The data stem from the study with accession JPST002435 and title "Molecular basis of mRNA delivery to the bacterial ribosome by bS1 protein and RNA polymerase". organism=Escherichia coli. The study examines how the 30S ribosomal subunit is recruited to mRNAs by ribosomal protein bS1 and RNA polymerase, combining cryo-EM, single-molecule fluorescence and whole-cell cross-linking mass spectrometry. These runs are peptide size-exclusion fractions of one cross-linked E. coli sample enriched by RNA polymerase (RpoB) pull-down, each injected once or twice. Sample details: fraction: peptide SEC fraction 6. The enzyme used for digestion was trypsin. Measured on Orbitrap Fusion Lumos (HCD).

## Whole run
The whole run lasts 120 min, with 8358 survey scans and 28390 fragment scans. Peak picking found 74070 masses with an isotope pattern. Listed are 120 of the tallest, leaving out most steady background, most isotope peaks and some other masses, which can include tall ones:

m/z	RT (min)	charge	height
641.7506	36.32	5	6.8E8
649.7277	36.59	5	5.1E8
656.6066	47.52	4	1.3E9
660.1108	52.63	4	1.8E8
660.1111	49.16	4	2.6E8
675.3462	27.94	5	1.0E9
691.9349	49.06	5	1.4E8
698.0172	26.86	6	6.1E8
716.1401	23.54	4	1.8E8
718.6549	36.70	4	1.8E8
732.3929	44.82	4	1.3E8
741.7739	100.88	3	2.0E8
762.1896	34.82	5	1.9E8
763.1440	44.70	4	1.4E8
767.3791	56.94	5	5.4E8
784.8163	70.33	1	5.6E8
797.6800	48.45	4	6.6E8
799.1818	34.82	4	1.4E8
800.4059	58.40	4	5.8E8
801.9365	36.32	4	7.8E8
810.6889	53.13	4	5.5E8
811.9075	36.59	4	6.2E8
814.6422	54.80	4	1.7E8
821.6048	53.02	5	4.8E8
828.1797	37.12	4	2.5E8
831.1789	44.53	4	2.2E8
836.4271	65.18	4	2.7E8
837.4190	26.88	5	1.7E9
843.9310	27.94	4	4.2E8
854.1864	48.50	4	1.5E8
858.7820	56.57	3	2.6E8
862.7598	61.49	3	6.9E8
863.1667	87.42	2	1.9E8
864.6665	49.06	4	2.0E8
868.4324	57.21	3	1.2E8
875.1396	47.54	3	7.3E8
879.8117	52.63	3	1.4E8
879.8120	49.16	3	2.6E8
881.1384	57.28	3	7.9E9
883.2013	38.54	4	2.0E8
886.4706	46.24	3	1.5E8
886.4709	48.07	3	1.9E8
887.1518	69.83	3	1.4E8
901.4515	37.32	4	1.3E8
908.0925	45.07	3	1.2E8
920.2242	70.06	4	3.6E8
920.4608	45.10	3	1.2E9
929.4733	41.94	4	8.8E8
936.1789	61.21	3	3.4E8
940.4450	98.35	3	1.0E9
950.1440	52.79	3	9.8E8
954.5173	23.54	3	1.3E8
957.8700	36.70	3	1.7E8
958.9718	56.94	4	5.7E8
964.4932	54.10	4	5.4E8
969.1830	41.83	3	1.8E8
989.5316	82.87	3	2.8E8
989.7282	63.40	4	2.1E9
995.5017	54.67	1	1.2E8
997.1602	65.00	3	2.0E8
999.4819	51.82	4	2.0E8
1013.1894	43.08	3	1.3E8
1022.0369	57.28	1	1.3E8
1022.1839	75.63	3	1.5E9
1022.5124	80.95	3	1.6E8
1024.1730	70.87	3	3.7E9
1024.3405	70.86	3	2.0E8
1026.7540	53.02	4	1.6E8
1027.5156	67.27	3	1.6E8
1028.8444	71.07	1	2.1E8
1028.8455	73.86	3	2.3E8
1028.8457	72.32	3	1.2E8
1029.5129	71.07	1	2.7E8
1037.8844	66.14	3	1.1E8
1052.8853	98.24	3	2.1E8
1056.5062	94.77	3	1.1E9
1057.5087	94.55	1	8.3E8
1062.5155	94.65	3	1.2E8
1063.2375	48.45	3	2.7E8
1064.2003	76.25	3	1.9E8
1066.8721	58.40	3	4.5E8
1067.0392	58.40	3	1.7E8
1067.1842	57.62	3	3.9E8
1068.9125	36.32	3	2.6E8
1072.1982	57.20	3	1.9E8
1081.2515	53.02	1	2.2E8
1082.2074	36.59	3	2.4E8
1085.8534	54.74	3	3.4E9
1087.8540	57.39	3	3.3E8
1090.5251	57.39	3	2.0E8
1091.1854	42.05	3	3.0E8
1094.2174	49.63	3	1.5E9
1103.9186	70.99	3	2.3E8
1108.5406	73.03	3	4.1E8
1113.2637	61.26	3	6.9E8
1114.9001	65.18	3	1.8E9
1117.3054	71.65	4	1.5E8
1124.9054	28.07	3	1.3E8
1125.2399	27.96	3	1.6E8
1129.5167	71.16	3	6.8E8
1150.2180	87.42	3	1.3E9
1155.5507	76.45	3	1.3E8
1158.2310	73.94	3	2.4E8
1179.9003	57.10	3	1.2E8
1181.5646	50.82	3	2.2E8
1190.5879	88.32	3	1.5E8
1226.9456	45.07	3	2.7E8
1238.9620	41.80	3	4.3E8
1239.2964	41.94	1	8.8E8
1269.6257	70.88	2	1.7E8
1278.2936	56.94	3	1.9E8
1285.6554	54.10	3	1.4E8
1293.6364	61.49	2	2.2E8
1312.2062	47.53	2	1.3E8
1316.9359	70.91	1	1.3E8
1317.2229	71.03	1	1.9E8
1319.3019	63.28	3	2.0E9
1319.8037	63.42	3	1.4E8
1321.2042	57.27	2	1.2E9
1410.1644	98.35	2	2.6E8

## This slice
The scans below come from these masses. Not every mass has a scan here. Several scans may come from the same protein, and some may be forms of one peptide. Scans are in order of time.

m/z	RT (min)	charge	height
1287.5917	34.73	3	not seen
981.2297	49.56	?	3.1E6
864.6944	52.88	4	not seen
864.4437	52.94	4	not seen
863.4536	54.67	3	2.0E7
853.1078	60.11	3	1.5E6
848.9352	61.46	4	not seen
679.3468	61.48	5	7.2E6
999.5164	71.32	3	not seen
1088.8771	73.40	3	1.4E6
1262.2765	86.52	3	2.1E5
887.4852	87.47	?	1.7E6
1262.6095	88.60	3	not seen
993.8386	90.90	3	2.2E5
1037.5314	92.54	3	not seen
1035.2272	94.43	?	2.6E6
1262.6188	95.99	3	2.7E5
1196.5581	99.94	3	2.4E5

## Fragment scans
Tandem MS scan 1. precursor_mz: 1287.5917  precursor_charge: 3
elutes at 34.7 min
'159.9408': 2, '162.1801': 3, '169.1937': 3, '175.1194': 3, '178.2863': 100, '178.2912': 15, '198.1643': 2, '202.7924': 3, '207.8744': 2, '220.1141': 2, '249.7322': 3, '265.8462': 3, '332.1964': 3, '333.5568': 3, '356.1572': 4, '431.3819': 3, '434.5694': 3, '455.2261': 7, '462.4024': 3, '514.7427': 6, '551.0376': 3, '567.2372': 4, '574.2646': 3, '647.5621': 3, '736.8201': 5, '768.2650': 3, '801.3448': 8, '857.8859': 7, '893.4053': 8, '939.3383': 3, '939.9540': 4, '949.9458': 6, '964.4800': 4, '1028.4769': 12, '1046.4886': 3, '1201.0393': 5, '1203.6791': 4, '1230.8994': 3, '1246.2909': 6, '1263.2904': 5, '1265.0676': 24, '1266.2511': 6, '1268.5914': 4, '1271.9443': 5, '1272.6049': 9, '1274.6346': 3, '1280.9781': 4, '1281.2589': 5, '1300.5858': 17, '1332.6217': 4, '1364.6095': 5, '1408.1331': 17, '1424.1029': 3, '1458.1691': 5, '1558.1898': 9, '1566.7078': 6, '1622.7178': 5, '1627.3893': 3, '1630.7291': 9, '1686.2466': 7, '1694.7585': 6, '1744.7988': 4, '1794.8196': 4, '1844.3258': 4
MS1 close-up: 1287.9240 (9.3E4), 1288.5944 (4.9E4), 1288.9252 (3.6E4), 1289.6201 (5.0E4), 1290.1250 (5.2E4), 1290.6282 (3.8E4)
Rank 1: NGTTVQQW(diox)VSQAGAQDC(cam)VLALENESNPHNLGGMM(ox)R, probability 0.45; alternatively NGTTVQQW(diox)VSQAGAQDC(cam)VLALENESNPHNLGGM(ox)MR, probability 0.45
Too few site-determining ions to place the modification firmly.
Protein: Uncharacterized tRNA/rRNA methyltransferase YfiF (yfiF, P0AGJ6)
Assignments for the leading candidate: 1265.0676 is y_23++, 1408.1331 is y_26++, 1300.5858 is y_24++, 1028.4769 is y_9, 1558.1898 is y_28-NH3++, 1630.7291 is y_29++, 801.3448 is y_14++, 893.4053 is y_16++, 455.2261 is b_5-H2O, 857.8859 is y_15++, 1686.2466 is y_30-NH3++, 1694.7585 is y_30++, 1266.2511 is p-CH4SO+++, 514.7427 is y_9++, 949.9458 is y_17++, 1566.7078 is y_28++, 1364.6095 is y_25++, 736.8201 is y_13++, 1201.0393 is y_21++, 1332.6217 is b_12, 356.1572 is b_4-H2O, 567.2372 is y_5, 1268.5914 is y_24-CH4SO++, 1794.8196 is y_32++, 964.4800 is y_9-CH4SO, 1046.4886 is b_9, 175.1194 is y_1, 574.2646 is internal VQQW(diox)

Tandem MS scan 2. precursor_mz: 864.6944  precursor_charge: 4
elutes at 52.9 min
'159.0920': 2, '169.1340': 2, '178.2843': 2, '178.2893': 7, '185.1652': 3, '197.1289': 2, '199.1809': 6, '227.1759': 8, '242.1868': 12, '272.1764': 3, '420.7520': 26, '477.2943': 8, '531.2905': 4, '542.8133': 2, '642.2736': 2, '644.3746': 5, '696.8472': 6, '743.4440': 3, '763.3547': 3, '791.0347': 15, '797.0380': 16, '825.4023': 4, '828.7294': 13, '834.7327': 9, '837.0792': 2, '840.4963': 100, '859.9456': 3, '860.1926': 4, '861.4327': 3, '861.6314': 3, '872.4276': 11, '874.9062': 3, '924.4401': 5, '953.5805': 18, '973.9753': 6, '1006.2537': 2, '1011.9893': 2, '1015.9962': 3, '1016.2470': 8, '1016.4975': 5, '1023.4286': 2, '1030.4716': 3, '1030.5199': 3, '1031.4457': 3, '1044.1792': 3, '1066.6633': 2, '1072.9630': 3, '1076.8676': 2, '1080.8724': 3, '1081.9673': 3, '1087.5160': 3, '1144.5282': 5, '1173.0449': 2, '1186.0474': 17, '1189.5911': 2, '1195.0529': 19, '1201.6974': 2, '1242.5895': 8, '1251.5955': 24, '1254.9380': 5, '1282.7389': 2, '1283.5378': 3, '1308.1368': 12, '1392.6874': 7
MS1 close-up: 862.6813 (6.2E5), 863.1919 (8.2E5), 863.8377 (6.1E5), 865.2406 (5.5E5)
Rank 1: ILVC(cam)GLNPHAGEGGHMGTEEIDTIIPVLNELR isolated at M+1, probability 0.90
Protein: 4-hydroxythreonine-4-phosphate dehydrogenase (pdxA, P19624)
Assignments: 840.4963 is y_7, 420.7520 is y_7++, 1251.5955 is b_24++, 1195.0529 is b_23++, 953.5805 is y_8, 1186.0474 is b_23-H2O++, 797.0380 is b_23+++, 1308.1368 is b_25++, 872.4276 is b_25+++, 834.7327 is b_24+++, 1242.5895 is b_24-H2O++, 227.1759 is b_2, 477.2943 is y_8++, 199.1809 is a_2, 644.3746 is y_5, 1144.5282 is b_22++, 860.1926 is p-NH3++++, 531.2905 is y_4, 763.3547 is b_22+++, 859.9456 is p-H2O++++, 743.4440 is y_6, 1030.4716 is b_20++, 197.1289 is internal PV, 1076.8676 is y_30+++, 1282.7389 is y_11, 169.1340 is internal PV-CO, 1066.6633 is y_9

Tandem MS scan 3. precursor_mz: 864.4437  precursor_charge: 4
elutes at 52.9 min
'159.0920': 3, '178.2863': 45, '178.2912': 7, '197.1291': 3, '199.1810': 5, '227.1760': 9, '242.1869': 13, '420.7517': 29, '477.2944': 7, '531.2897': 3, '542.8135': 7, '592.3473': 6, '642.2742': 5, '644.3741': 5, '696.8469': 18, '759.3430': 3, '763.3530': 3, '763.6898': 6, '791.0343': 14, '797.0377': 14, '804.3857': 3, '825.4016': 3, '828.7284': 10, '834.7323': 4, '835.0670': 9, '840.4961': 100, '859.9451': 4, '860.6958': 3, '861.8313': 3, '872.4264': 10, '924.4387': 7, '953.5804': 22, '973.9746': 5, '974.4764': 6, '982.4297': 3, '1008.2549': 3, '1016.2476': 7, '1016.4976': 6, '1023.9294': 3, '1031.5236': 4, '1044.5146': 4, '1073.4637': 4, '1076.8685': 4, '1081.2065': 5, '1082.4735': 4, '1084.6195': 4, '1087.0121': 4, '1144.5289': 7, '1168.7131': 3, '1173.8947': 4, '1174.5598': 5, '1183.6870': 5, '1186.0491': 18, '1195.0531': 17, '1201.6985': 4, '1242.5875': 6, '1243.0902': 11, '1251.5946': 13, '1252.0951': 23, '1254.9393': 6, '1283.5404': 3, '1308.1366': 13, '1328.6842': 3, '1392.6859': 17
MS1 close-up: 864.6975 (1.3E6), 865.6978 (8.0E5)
Rank 1: ILVC(cam)GLNPHAGEGGHMGTEEIDTIIPVLNELR, probability 0.90
Protein: 4-hydroxythreonine-4-phosphate dehydrogenase (pdxA, P19624)
Assignments: 840.4961 is y_7, 420.7517 is y_7++, 1252.0951 is b_24++ iso1, 953.5804 is y_8, 1186.0491 is b_23-H2O++, 1195.0531 is b_23++, 797.0377 is b_23+++, 1308.1366 is b_25++, 1251.5946 is b_24++, 1243.0902 is b_24-NH3++, 872.4264 is b_25+++, 227.1760 is b_2, 835.0670 is b_24+++ iso1, 477.2944 is y_8++, 1144.5289 is b_22++, 1242.5875 is b_24-H2O++, 763.6898 is b_22+++ iso1, 199.1810 is a_2, 644.3741 is y_5, 1087.0121 is b_21++, 1076.8685 is y_30+++, 834.7323 is b_24+++, 859.9451 is p-H2O++++, 197.1291 is internal PV, 763.3530 is b_22+++, 531.2897 is y_4

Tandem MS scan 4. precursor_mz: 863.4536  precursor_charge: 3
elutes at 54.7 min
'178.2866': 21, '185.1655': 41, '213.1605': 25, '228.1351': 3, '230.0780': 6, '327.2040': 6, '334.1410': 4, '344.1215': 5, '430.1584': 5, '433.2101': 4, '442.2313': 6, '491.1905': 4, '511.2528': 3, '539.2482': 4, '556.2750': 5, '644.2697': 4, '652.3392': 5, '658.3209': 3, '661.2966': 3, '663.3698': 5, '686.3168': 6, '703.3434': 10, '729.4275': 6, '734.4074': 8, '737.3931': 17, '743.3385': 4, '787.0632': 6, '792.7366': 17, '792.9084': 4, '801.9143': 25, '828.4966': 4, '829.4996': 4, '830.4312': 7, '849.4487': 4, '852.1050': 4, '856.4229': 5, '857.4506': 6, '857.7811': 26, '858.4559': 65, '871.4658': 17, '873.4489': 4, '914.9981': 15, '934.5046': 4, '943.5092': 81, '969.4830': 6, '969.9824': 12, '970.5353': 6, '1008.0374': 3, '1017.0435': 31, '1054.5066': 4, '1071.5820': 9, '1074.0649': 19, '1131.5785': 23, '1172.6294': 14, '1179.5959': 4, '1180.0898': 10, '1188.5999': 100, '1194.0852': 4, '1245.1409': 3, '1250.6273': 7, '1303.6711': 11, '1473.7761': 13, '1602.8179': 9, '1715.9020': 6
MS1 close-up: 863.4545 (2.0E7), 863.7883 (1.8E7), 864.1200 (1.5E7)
Rank 1: unidentified

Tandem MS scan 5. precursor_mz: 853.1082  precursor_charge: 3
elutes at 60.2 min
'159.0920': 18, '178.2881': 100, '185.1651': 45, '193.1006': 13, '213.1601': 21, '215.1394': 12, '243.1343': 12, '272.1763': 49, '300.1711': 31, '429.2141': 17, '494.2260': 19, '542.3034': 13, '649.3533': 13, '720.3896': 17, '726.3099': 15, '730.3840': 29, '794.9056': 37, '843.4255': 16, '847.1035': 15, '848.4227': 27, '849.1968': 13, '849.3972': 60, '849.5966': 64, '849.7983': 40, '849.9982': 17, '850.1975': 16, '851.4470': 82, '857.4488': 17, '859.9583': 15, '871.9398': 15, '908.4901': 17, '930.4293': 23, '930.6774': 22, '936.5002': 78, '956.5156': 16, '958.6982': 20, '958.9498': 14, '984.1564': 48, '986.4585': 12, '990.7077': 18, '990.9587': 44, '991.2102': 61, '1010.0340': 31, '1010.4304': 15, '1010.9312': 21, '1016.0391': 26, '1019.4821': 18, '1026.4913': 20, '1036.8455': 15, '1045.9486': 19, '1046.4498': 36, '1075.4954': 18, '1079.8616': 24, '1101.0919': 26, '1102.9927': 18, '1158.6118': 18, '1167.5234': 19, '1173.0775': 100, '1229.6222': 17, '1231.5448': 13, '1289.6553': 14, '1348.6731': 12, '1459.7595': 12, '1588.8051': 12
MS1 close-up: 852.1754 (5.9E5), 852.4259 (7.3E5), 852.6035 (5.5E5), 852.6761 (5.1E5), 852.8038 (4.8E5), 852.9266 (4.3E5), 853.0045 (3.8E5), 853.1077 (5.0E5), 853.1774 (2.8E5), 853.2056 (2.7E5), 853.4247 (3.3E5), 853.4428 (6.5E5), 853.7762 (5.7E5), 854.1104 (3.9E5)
Rank 1: VIN(-nh3)DNFGIIEGLMTTVHATTATQK, probability 0.35; alternatively VINDN(-nh3)FGIIEGLMTTVHATTATQK, probability 0.35; alternatively anything else, probability 0.30
Too few site-determining ions to place the modification firmly.
Protein: Glyceraldehyde-3-phosphate dehydrogenase A (gapA, P0A9B4), if the peptide is right
Assignments for the leading candidate: 1173.0775 is y_22++, 851.4470 is y_16++, 936.5002 is y_18++, 185.1651 is a_2, 794.9056 is y_15++, 1010.0340 is y_19++, 730.3840 is y_14++, 213.1601 is b_2, 1158.6118 is y_11, 720.3896 is y_7, 1229.6222 is y_23++, 857.4488 is y_8, 956.5156 is y_9, 726.3099 is b_7-NH3, 847.1035 is p-H2O+++, 1289.6553 is y_12, 649.3533 is y_6, 1459.7595 is y_14, 1588.8051 is y_15

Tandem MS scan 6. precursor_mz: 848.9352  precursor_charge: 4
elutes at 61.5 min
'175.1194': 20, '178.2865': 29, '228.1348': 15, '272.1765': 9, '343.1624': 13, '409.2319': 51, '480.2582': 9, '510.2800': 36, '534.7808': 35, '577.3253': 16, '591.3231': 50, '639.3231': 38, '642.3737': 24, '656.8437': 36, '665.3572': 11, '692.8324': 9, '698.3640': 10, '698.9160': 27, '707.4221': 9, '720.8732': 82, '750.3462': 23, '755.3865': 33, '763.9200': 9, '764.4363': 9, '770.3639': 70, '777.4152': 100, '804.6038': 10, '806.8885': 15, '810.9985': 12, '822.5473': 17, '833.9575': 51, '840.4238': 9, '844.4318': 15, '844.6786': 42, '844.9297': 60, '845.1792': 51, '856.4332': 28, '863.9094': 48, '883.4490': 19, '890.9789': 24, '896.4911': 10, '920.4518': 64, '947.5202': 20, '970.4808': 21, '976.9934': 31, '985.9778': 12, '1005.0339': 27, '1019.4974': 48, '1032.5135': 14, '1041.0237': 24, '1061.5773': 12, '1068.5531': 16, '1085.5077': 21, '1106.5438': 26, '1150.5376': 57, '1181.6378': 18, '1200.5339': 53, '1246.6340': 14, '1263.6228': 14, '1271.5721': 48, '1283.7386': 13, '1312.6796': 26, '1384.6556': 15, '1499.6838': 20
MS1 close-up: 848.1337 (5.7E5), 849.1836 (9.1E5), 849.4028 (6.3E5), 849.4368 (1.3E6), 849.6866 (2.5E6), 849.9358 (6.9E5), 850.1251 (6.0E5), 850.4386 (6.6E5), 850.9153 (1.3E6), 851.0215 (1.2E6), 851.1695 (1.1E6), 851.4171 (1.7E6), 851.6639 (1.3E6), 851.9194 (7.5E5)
Rank 1: KSLIAGHMTEIMQLLNLDLADDSLMETPHR, probability 0.99
Protein: GTP cyclohydrolase 1 (folE, P0A6T7)
Assignments: 777.4152 is b_14++, 720.8732 is b_13++, 770.3639 is y_6, 920.4518 is y_16++, 844.9297 is p-NH3++++ iso1, 1200.5339 is y_10, 845.1792 is p-NH3++++ iso2, 409.2319 is y_3, 833.9575 is b_15++, 591.3231 is b_11++, 863.9094 is y_15++, 1271.5721 is y_11, 844.6786 is p-NH3++++, 639.3231 is y_5, 510.2800 is y_4, 656.8437 is b_12++, 534.7808 is b_10++, 976.9934 is y_17++, 1005.0339 is b_18++, 1106.5438 is y_19++, 1312.6796 is b_12, 1041.0237 is y_18++, 890.9789 is b_16++, 750.3462 is y_13++, 1085.5077 is y_9, 970.4808 is y_8, 175.1194 is y_1, 1499.6838 is y_13, 947.5202 is b_17++, 883.4490 is y_7, 1181.6378 is b_11, 1068.5531 is b_10, 228.1348 is internal LN, 1384.6556 is y_12, 806.8885 is y_14++, 844.4318 is p-H2O++++, 1246.6340 is b_23-H2O++, 1032.5135 is y_18-NH3++, 343.1624 is internal NLD, 1061.5773 is b_19++, 707.4221 is b_7, 692.8324 is y_12++

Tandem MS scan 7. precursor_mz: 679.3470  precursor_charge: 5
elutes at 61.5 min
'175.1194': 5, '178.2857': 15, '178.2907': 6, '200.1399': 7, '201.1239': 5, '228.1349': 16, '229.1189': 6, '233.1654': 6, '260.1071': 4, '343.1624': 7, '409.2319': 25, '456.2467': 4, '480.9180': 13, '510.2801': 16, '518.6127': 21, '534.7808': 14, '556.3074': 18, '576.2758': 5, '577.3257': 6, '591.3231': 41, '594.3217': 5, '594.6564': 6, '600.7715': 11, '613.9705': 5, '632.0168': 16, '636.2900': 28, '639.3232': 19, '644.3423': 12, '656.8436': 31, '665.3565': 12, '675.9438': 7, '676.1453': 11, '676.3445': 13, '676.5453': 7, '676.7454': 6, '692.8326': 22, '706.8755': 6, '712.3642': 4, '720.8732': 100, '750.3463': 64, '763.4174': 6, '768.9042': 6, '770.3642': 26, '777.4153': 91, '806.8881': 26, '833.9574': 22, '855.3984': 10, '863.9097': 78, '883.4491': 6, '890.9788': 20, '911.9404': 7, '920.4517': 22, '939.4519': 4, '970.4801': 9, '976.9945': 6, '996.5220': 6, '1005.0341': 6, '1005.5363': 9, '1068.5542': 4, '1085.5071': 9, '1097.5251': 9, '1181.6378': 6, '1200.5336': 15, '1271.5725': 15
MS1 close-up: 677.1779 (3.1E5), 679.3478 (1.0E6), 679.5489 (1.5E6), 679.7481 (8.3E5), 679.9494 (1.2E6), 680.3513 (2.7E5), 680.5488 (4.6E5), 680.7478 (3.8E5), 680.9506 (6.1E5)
Same neutral mass as scan 6, at another charge and at about the same time. Recurring here: that scan's y_10, y_11, y_12++, y_13++, y_14++, y_15++, y_16++ and y_17++.
Rank 1: KSLIAGHMTEIMQLLNLDLADDSLMETPHR, probability 0.99
Protein: GTP cyclohydrolase 1 (folE, P0A6T7)
Assignments: 720.8732 is b_13++, 777.4153 is b_14++, 863.9097 is y_15++, 750.3463 is y_13++, 591.3231 is b_11++, 656.8436 is b_12++, 636.2900 is y_11++, 806.8881 is y_14++, 770.3642 is y_6, 409.2319 is y_3, 692.8326 is y_12++, 920.4517 is y_16++, 833.9574 is b_15++, 518.6127 is b_14+++, 890.9788 is b_16++, 639.3232 is y_5, 556.3074 is b_15+++, 228.1349 is internal LN, 510.2801 is y_4, 632.0168 is b_17+++, 1200.5336 is y_10, 1271.5725 is y_11, 534.7808 is b_10++, 480.9180 is b_13+++, 676.3445 is p-NH3^5 iso2, 600.7715 is y_10++, 676.1453 is p-NH3^5 iso1, 855.3984 is y_15-NH3++, 970.4801 is y_8, 1005.5363 is b_18++ iso1, 1085.5071 is y_9, 200.1399 is internal LN-CO, 911.9404 is y_16-NH3++, 675.9438 is p-NH3^5, 676.5453 is p-NH3^5 iso3, 343.1624 is internal NLD, 594.6564 is b_16+++ iso1, 1005.0341 is b_18++, 768.9042 is b_14-NH3++, 1181.6378 is b_11, 229.1189 is internal LD, 883.4491 is y_7, 996.5220 is b_18-NH3++, 976.9945 is y_17++, 594.3217 is b_16+++, 175.1194 is y_1, 613.9705 is y_16+++, 201.1239 is internal SL, 576.2758 is y_15+++, 456.2467 is internal LNLD, 260.1071 is internal MQ, 1068.5542 is b_10, 712.3642 is b_13-NH3++

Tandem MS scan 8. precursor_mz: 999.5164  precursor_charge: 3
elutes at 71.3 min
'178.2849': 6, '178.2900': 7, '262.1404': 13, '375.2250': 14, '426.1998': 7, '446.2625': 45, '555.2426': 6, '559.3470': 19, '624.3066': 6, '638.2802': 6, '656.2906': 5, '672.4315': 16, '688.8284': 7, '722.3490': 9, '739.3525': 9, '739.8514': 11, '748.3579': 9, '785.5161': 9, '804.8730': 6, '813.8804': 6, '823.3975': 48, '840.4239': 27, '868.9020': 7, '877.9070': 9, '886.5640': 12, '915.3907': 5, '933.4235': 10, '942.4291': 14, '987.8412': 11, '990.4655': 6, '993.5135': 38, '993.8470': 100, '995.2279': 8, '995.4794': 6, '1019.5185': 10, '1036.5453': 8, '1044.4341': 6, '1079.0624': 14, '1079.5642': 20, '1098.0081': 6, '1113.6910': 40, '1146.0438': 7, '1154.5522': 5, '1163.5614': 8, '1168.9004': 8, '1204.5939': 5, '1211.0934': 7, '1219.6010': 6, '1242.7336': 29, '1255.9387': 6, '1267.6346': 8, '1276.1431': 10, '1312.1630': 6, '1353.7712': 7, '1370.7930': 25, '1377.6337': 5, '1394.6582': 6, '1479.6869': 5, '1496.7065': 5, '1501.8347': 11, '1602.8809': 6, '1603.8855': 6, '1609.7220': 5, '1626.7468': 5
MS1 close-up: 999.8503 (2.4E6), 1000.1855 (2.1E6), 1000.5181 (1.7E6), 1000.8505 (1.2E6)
Rank 1: QPERDITPVNDETMQEINTLLIALDK, probability 0.99
Protein: Phage recombination protein Bet (ECs_1175, A0A0H3JHA6)
Assignments: 993.8470 is p-NH3+++, 823.3975 is b_7-NH3, 446.2625 is y_4, 1113.6910 is y_10, 993.5135 is p-H2O+++, 1242.7336 is y_11, 840.4239 is b_7, 1370.7930 is y_12, 1079.5642 is y_19++ iso1, 559.3470 is y_5, 672.4315 is y_6, 375.2250 is y_3, 942.4291 is b_16++, 1079.0624 is y_19++, 262.1404 is y_2, 886.5640 is y_8, 739.8514 is b_13-H2O++ iso1, 1501.8347 is y_13, 933.4235 is b_16-H2O++, 1019.5185 is b_9-NH3, 1276.1431 is b_22++, 785.5161 is y_7, 748.3579 is b_13++, 722.3490 is b_6-NH3, 877.9070 is b_15++, 739.3525 is b_13-H2O++, 1036.5453 is b_9, 1267.6346 is b_22-NH3++, 426.1998 is internal PVND, 1353.7712 is y_12-NH3, 868.9020 is b_15-H2O++, 1211.0934 is b_21-NH3++, 688.8284 is b_12-H2O++, 555.2426 is internal PVNDE, 804.8730 is b_14-H2O++, 1098.0081 is b_19-NH3++, 813.8804 is b_14++, 990.4655 is b_17-NH3++, 1603.8855 is y_14 iso1, 1394.6582 is b_12, 1219.6010 is b_21++, 624.3066 is b_11-H2O++, 1602.8809 is y_14, 656.2906 is internal PVNDET, 1377.6337 is b_12-NH3, 1626.7468 is b_14, 1609.7220 is b_14-NH3, 1154.5522 is b_20-NH3++

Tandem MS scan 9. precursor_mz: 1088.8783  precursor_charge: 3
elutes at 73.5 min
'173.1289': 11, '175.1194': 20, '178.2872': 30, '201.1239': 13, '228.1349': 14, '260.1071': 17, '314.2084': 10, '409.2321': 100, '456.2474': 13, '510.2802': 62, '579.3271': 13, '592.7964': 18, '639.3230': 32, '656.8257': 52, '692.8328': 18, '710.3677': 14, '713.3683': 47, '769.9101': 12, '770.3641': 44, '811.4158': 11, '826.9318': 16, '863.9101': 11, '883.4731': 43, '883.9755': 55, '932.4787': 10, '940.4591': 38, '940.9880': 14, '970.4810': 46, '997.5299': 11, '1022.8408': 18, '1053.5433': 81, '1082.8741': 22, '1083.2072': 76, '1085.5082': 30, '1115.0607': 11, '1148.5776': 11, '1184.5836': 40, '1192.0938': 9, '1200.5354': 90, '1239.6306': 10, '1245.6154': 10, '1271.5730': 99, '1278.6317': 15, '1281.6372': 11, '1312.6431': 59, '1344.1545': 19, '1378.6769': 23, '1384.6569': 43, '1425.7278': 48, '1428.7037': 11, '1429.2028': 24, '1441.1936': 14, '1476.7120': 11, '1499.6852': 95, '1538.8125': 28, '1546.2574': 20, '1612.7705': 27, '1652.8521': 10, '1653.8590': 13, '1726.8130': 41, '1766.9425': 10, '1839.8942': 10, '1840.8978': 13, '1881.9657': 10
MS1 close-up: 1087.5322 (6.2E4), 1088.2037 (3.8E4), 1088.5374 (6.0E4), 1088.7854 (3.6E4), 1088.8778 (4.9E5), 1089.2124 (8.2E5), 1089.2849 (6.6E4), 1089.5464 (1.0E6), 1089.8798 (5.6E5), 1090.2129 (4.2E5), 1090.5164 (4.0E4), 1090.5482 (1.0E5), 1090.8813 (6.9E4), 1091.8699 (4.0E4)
Against scan 7, the neutral mass is about 128.09 Da lighter. The peaks in common include that scan's y_5, y_6, y_8, y_9, y_10, y_11, y_12++ and y_15++. Moved by the same mass, divided by the ion's charge: that scan's b_10 to 940.4591 (b_9 here), b_11 to 1053.5433 (b_10 here), b_12++ to 592.7964 (b_11++ here), b_13++ to 656.8257 (b_12++ here), b_14++ to 713.3683 (b_13++ here).
Rank 1: SLIAGHMTEIMQLLNLDLADDSLMETPHR, probability 0.99
Protein: GTP cyclohydrolase 1 (folE, P0A6T7)
Assignments: 409.2321 is y_3, 1271.5730 is y_11, 1499.6852 is y_13, 1200.5354 is y_10, 1053.5433 is b_10, 1083.2072 is p-NH3+++, 510.2802 is y_4, 1312.6431 is b_12, 883.9755 is b_16++ iso1, 656.8257 is b_12++, 1425.7278 is b_13, 713.3683 is b_13++, 970.4810 is y_8, 770.3641 is y_6, 1384.6569 is y_12, 883.4731 is b_16++, 1726.8130 is y_15, 1184.5836 is b_11, 940.4591 is b_9, 639.3230 is y_5, 1085.5082 is y_9, 1538.8125 is b_14, 1612.7705 is y_14, 1429.2028 is b_26++ iso1, 1082.8741 is p-H2O+++, 175.1194 is y_1, 692.8328 is y_12++, 592.7964 is b_11++, 260.1071 is internal MQ, 826.9318 is b_15++, 228.1349 is internal LN, 940.9880 is b_17++, 710.3677 is b_7, 579.3271 is b_6, 1653.8590 is b_15 iso1, 201.1239 is b_2, 456.2474 is internal LNLD, 1840.8978 is y_16 iso1, 769.9101 is b_14++, 811.4158 is b_8, 1428.7037 is b_26++, 863.9101 is y_15++, 997.5299 is b_18++, 173.1289 is a_2, 1652.8521 is b_15, 1239.6306 is b_23-NH3++, 314.2084 is b_3, 1839.8942 is y_16, 932.4787 is b_17-NH3++

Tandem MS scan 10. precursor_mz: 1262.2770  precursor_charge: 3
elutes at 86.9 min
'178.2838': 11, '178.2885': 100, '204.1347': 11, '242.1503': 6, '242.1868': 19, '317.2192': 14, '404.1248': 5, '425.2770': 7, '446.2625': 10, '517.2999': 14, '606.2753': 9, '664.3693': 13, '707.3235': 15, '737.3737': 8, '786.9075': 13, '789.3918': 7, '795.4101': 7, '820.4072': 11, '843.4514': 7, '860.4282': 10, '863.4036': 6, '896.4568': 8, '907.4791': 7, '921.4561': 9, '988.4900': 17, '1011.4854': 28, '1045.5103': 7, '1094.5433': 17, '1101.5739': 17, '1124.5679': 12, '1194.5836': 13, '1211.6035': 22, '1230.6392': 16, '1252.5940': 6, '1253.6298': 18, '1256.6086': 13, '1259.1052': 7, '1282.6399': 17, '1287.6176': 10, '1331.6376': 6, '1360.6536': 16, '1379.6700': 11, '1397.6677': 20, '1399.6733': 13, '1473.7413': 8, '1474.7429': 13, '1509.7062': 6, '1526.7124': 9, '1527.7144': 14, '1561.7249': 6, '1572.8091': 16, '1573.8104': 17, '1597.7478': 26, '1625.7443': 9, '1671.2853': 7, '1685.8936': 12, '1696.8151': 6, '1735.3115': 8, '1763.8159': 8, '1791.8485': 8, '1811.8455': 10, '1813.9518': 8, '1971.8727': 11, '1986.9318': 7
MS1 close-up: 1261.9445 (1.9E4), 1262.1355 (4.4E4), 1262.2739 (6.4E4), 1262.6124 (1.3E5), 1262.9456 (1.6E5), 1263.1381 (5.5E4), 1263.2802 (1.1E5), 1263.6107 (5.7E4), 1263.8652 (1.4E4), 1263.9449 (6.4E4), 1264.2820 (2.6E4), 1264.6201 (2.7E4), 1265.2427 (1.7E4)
Rank 1: GRVEEFAAQLGSDIVLQC(cam)DVAEDASIDTMFAELGK, probability 0.99
Protein: Enoyl-[acyl-carrier-protein] reductase [NADH] FabI (fabI, P0AEK5)
Assignments: 1011.4854 is y_9, 1597.7478 is y_15, 1211.6035 is y_11, 1397.6677 is y_13, 1101.5739 is b_10, 1094.5433 is b_20++, 1282.6399 is y_12, 1573.8104 is b_15 iso1, 988.4900 is b_9, 1360.6536 is b_13, 1572.8091 is b_15, 1527.7144 is y_14 iso1, 317.2192 is y_3, 517.2999 is y_5, 1256.6086 is p-NH3+++, 1474.7429 is b_14 iso1, 786.9075 is b_15++, 664.3693 is y_6, 1194.5836 is b_22++, 1124.5679 is y_10, 1685.8936 is b_16, 1971.8727 is y_18, 204.1347 is y_2, 1287.6176 is b_24++, 1811.8455 is y_17, 446.2625 is y_4, 860.4282 is b_8, 1526.7124 is y_14, 1473.7413 is b_14, 737.3737 is b_14++, 896.4568 is y_8, 1813.9518 is b_17, 795.4101 is y_7, 843.4514 is b_16++, 789.3918 is b_7, 907.4791 is b_17++, 1696.8151 is y_16, 242.1503 is internal QL, 404.1248 is internal QC(cam)D

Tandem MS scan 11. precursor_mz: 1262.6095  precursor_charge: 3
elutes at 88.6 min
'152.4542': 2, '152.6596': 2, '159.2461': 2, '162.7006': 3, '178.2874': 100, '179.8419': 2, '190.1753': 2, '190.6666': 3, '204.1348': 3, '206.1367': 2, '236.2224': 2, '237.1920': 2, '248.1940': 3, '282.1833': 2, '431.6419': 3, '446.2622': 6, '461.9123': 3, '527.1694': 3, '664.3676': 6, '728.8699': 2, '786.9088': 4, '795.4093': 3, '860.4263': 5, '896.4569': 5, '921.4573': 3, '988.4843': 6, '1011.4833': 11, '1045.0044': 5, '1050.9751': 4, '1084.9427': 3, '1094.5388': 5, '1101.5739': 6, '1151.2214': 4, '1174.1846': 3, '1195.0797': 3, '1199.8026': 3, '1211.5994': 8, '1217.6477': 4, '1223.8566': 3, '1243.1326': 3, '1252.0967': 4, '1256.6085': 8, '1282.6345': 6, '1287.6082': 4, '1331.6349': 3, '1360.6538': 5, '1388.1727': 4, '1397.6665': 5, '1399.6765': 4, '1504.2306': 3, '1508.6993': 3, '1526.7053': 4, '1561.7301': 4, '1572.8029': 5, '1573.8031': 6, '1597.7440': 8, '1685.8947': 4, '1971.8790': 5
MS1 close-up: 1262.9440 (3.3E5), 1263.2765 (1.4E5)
Rank 1: GRVEEFAAQLGSDIVLQC(cam)DVAEDASIDTMFAELGK isolated at M+1, probability 0.90
Protein: Enoyl-[acyl-carrier-protein] reductase [NADH] FabI (fabI, P0AEK5)
Assignments: 1011.4833 is y_9, 1597.7440 is y_15, 1256.6085 is p-NH3+++, 1211.5994 is y_11, 1282.6345 is y_12, 988.4843 is b_9, 664.3676 is y_6, 1573.8031 is b_15 iso1, 446.2622 is y_4, 1101.5739 is b_10, 1572.8029 is b_15, 1397.6665 is y_13, 1360.6538 is b_13, 860.4263 is b_8, 896.4569 is y_8, 1094.5388 is b_20++, 1045.0044 is b_19++, 1971.8790 is y_18, 1252.0967 is b_23++, 1526.7053 is y_14, 1685.8947 is b_16, 786.9088 is b_15++, 1287.6082 is b_24++, 204.1348 is y_2, 1508.6993 is y_14-H2O, 795.4093 is y_7

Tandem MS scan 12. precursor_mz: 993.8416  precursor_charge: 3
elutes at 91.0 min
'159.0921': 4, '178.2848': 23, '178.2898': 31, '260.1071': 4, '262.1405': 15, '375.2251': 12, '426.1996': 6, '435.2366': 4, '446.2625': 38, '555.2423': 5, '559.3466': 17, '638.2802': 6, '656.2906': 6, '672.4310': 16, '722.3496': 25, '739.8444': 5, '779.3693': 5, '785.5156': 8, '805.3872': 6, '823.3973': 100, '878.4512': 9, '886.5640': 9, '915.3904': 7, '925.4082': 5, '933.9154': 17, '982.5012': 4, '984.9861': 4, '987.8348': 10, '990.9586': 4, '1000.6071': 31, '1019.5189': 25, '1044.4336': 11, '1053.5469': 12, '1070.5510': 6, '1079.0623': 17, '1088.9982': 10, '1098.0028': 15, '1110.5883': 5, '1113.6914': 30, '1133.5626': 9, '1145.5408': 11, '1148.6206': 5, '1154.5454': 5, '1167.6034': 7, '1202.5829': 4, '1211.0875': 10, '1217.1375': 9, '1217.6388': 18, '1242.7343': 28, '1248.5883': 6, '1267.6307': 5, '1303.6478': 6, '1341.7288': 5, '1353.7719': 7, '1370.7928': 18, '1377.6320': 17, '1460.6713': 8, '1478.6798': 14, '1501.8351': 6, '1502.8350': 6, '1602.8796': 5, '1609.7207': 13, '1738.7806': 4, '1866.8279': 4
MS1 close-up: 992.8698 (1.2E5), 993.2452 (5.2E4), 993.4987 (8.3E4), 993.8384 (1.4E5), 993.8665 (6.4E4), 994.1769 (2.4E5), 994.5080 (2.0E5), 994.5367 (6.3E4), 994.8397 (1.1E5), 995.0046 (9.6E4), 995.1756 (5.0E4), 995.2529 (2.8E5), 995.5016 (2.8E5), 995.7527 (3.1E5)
Against scan 8, the neutral mass is about 17.02 Da lighter. Shared peaks include that scan's y_7, y_8, y_10, y_11, y_12, y_13, y_14 and y_19++. Shifted by that mass, divided by the ion's charge: that scan's b_7 to 823.3973, b_9 to 1019.5189, b_12 to 1377.6320, b_13++ to 739.8444, b_14 to 1609.7207.
Rank 1: (pyro)-QPERDITPVNDETMQEINTLLIALDK, probability 0.99
Protein: Phage recombination protein Bet (ECs_1175, A0A0H3JHA6)
Assignments: 823.3973 is b_7, 446.2625 is y_4, 1000.6071 is y_9, 1113.6914 is y_10, 1242.7343 is y_11, 1019.5189 is b_9, 722.3496 is b_6, 1370.7928 is y_12, 933.9154 is b_16++, 1377.6320 is b_12, 559.3466 is y_5, 1079.0623 is y_19++, 672.4310 is y_6, 1098.0028 is b_19++, 262.1405 is y_2, 1478.6798 is b_13, 1609.7207 is b_14, 375.2251 is y_3, 1145.5408 is b_20-H2O++, 987.8348 is p-H2O+++, 1211.0875 is b_21++, 1088.9982 is b_19-H2O++, 1133.5626 is b_10, 886.5640 is y_8, 785.5156 is y_7, 1460.6713 is b_13-H2O, 1353.7719 is y_12-NH3, 805.3872 is b_7-H2O, 1070.5510 is y_19-NH3++, 1502.8350 is y_13 iso1, 1501.8351 is y_13, 426.1996 is internal PVND, 656.2906 is internal PVNDET, 1248.5883 is b_11, 1267.6307 is b_22++, 555.2423 is internal PVNDE, 925.4082 is b_16-NH3++, 739.8444 is b_13++, 1602.8796 is y_14, 1154.5454 is b_20++, 260.1071 is internal MQ, 1866.8279 is b_16, 1202.5829 is b_21-NH3++

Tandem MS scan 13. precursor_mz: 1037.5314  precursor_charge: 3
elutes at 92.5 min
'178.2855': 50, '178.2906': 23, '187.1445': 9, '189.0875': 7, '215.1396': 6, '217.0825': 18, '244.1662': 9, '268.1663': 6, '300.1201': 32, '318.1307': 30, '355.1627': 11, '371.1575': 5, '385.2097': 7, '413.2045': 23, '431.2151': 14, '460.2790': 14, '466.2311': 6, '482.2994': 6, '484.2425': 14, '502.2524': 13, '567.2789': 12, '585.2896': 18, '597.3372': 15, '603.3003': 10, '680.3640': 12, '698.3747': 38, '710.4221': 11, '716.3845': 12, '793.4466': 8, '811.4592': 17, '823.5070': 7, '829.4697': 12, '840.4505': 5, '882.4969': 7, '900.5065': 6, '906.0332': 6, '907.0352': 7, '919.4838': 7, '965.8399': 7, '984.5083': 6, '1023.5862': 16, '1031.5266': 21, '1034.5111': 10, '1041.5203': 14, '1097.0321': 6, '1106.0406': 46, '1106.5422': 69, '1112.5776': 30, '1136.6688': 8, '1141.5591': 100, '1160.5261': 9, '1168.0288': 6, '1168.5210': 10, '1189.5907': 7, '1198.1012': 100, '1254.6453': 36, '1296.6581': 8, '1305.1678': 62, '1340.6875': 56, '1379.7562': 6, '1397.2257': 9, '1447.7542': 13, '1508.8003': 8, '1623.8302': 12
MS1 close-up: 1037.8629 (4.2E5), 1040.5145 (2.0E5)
Rank 1: SETIATLLAEDETLDENELGE(me)ILHAIEK, probability 0.85; alternatively anything else, probability 0.15
Protein: Polyribonucleotide nucleotidyltransferase (pnp, Q8X9M3)
Assignments: 1198.1012 is y_21++, 1141.5591 is y_20++, 1106.5422 is y_19++ iso1, 1305.1678 is y_23++, 1340.6875 is y_24++, 1106.0406 is y_19++, 698.3747 is b_7-H2O, 1254.6453 is y_22++, 300.1201 is b_3-H2O, 318.1307 is b_3, 413.2045 is b_4-H2O, 1031.5266 is p-H2O+++, 217.0825 is b_2, 585.2896 is b_6-H2O, 811.4592 is b_8-H2O, 1023.5862 is y_9, 597.3372 is y_5, 431.2151 is b_4, 484.2425 is b_5-H2O, 460.2790 is y_4, 1041.5203 is y_18++, 1447.7542 is y_26++, 502.2524 is b_5, 829.4697 is b_8, 716.3845 is b_7, 1623.8302 is y_14, 710.4221 is y_6, 603.3003 is b_6, 1397.2257 is y_25++, 187.1445 is internal TI-CO, 1508.8003 is y_13, 1136.6688 is y_10, 1296.6581 is y_23-NH3++, 189.0875 is a_2, 823.5070 is y_7, 882.4969 is b_9-H2O, 919.4838 is y_16++, 1189.5907 is y_21-NH3++, 1379.7562 is y_12, 215.1396 is internal TI, 900.5065 is b_9, 1097.0321 is y_19-H2O++

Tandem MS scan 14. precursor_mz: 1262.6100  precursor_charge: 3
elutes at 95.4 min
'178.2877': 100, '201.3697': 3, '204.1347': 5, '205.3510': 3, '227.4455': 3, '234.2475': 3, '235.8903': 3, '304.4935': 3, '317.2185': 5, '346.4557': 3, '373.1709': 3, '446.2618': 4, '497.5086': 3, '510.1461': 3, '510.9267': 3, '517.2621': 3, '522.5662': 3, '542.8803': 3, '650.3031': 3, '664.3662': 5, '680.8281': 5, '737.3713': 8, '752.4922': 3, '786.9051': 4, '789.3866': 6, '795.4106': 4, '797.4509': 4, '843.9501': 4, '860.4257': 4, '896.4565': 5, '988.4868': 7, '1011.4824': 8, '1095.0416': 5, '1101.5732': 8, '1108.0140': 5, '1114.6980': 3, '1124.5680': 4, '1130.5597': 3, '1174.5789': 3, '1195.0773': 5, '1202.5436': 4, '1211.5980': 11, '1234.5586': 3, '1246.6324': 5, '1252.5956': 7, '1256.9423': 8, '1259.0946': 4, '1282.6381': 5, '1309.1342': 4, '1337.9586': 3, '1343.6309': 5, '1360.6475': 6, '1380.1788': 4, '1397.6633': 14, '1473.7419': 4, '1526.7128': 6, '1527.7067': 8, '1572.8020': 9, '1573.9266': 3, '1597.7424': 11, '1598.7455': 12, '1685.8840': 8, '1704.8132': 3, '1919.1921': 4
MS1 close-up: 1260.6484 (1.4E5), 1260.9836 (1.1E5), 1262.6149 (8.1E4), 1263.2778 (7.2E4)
Relative to scan 10, the neutral mass is about 1.00 Da heavier. Recurring here: scan 10's y_8, y_9, y_10, y_11, y_12, y_13, y_14 and y_15. Shifted by that mass, divided by the ion's charge: scan 10's b_20++ to 1095.0416, b_22++ to 1195.0773.
Rank 1: GRVEEFAAQLGSDIVLQ(deam)C(cam)DVAEDASIDTMFAELGK, probability 0.50; alternatively GRVEEFAAQLGSDIVLQC(cam)DVAEDASIDTMFAELGK isolated at M+1, probability 0.45
Either deamidation, or the instrument picked a heavier isotope.
Protein: Enoyl-[acyl-carrier-protein] reductase [NADH] FabI (fabI, P0AEK5)
Assignments for the leading candidate: 1397.6633 is y_13, 1598.7455 is y_15 iso1, 1597.7424 is y_15, 1211.5980 is y_11, 1572.8020 is b_15, 1011.4824 is y_9, 1101.5732 is b_10, 1527.7067 is y_14 iso1, 1685.8840 is b_16, 737.3713 is b_14++, 988.4868 is b_9, 1252.5956 is b_23++, 789.3866 is b_7, 1360.6475 is b_13, 1526.7128 is y_14, 896.4565 is y_8, 1343.6309 is b_13-NH3, 1095.0416 is b_20++, 1195.0773 is b_22++, 680.8281 is b_13++, 204.1347 is y_2, 317.2185 is y_3, 1282.6381 is y_12, 664.3662 is y_6, 1124.5680 is y_10, 860.4257 is b_8, 795.4106 is y_7, 1473.7419 is b_14, 786.9051 is b_15++, 446.2618 is y_4, 1130.5597 is b_21++, 373.1709 is internal LGSD

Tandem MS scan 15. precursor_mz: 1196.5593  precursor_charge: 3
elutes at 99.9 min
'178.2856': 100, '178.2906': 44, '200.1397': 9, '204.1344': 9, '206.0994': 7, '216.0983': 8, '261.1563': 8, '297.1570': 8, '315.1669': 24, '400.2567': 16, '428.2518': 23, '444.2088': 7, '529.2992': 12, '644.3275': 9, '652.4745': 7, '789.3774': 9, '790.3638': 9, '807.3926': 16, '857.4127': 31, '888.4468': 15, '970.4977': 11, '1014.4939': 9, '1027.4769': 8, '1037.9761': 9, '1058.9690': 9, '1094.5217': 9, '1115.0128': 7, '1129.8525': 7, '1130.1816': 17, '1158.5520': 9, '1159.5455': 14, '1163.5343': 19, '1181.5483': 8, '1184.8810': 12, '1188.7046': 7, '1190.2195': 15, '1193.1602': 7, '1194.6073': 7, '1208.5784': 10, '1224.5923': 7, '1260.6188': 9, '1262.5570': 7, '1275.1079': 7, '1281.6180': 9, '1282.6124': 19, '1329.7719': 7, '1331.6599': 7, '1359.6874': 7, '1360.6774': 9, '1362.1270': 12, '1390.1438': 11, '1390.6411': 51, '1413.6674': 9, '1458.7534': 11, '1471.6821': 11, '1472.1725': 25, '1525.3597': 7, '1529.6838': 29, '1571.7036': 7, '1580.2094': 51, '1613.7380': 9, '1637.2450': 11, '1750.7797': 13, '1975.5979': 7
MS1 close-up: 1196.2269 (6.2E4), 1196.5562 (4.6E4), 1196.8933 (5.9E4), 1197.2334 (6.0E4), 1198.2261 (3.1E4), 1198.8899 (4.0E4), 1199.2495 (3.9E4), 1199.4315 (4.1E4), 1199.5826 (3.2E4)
Rank 1: VTNLTDYGC(cam)FVEIEEGVEGLVHVSEM(ox)DWTNK isolated at M+1, probability 0.90
Protein: Small ribosomal subunit protein bS1 (rpsA, P0AG69)
Assignments: 1580.2094 is y_27++, 1390.6411 is y_24++, 1529.6838 is y_26++, 1472.1725 is y_25++, 315.1669 is b_3, 428.2518 is b_4, 807.3926 is b_7, 400.2567 is a_4, 1190.2195 is p-H2O+++, 1362.1270 is y_23++, 529.2992 is b_5, 1208.5784 is y_21++, 789.3774 is b_7-H2O, 1037.9761 is y_18++, 790.3638 is b_7-NH3, 1094.5217 is y_19++, 644.3275 is b_6, 261.1563 is y_2, 297.1570 is b_3-H2O, 1262.5570 is y_10, 444.2088 is internal NLTD, 1571.7036 is y_27-NH3++

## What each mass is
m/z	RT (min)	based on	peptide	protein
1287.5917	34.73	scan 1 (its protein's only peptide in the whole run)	NGTTVQQW(diox)VSQAGAQDC(cam)VLALENESNPHNLGGMM(ox)R (site uncertain)	yfiF (rests on one peptide)
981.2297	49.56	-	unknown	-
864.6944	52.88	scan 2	ILVC(cam)GLNPHAGEGGHMGTEEIDTIIPVLNELR isolated at M+1	pdxA
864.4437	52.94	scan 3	ILVC(cam)GLNPHAGEGGHMGTEEIDTIIPVLNELR	pdxA
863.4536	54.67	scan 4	unknown	-
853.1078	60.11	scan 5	VIN(-nh3)DNFGIIEGLMTTVHATTATQK (only a guess)	gapA, if the peptide is right
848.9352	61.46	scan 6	KSLIAGHMTEIMQLLNLDLADDSLMETPHR	folE
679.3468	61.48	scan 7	KSLIAGHMTEIMQLLNLDLADDSLMETPHR	folE
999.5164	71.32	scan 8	QPERDITPVNDETMQEINTLLIALDK	Phage recombination protein Bet (A0A0H3JHA6)
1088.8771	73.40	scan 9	SLIAGHMTEIMQLLNLDLADDSLMETPHR	folE
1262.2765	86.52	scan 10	GRVEEFAAQLGSDIVLQC(cam)DVAEDASIDTMFAELGK	fabI
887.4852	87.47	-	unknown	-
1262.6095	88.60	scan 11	GRVEEFAAQLGSDIVLQC(cam)DVAEDASIDTMFAELGK isolated at M+1	fabI
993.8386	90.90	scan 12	(pyro)-QPERDITPVNDETMQEINTLLIALDK	Phage recombination protein Bet (A0A0H3JHA6)
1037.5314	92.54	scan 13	SETIATLLAEDETLDENELGE(me)ILHAIEK	pnp
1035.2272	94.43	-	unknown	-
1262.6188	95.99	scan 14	GRVEEFAAQLGSDIVLQ(deam)C(cam)DVAEDASIDTMFAELGK (uncertain)	fabI
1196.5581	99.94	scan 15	VTNLTDYGC(cam)FVEIEEGVEGLVHVSEM(ox)DWTNK isolated at M+1	rpsA

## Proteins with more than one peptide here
- Scans 6, 7 and 9: 2 peptides of GTP cyclohydrolase 1 (folE, P0A6T7). These scans cover residues 37-66 of its 222 residues.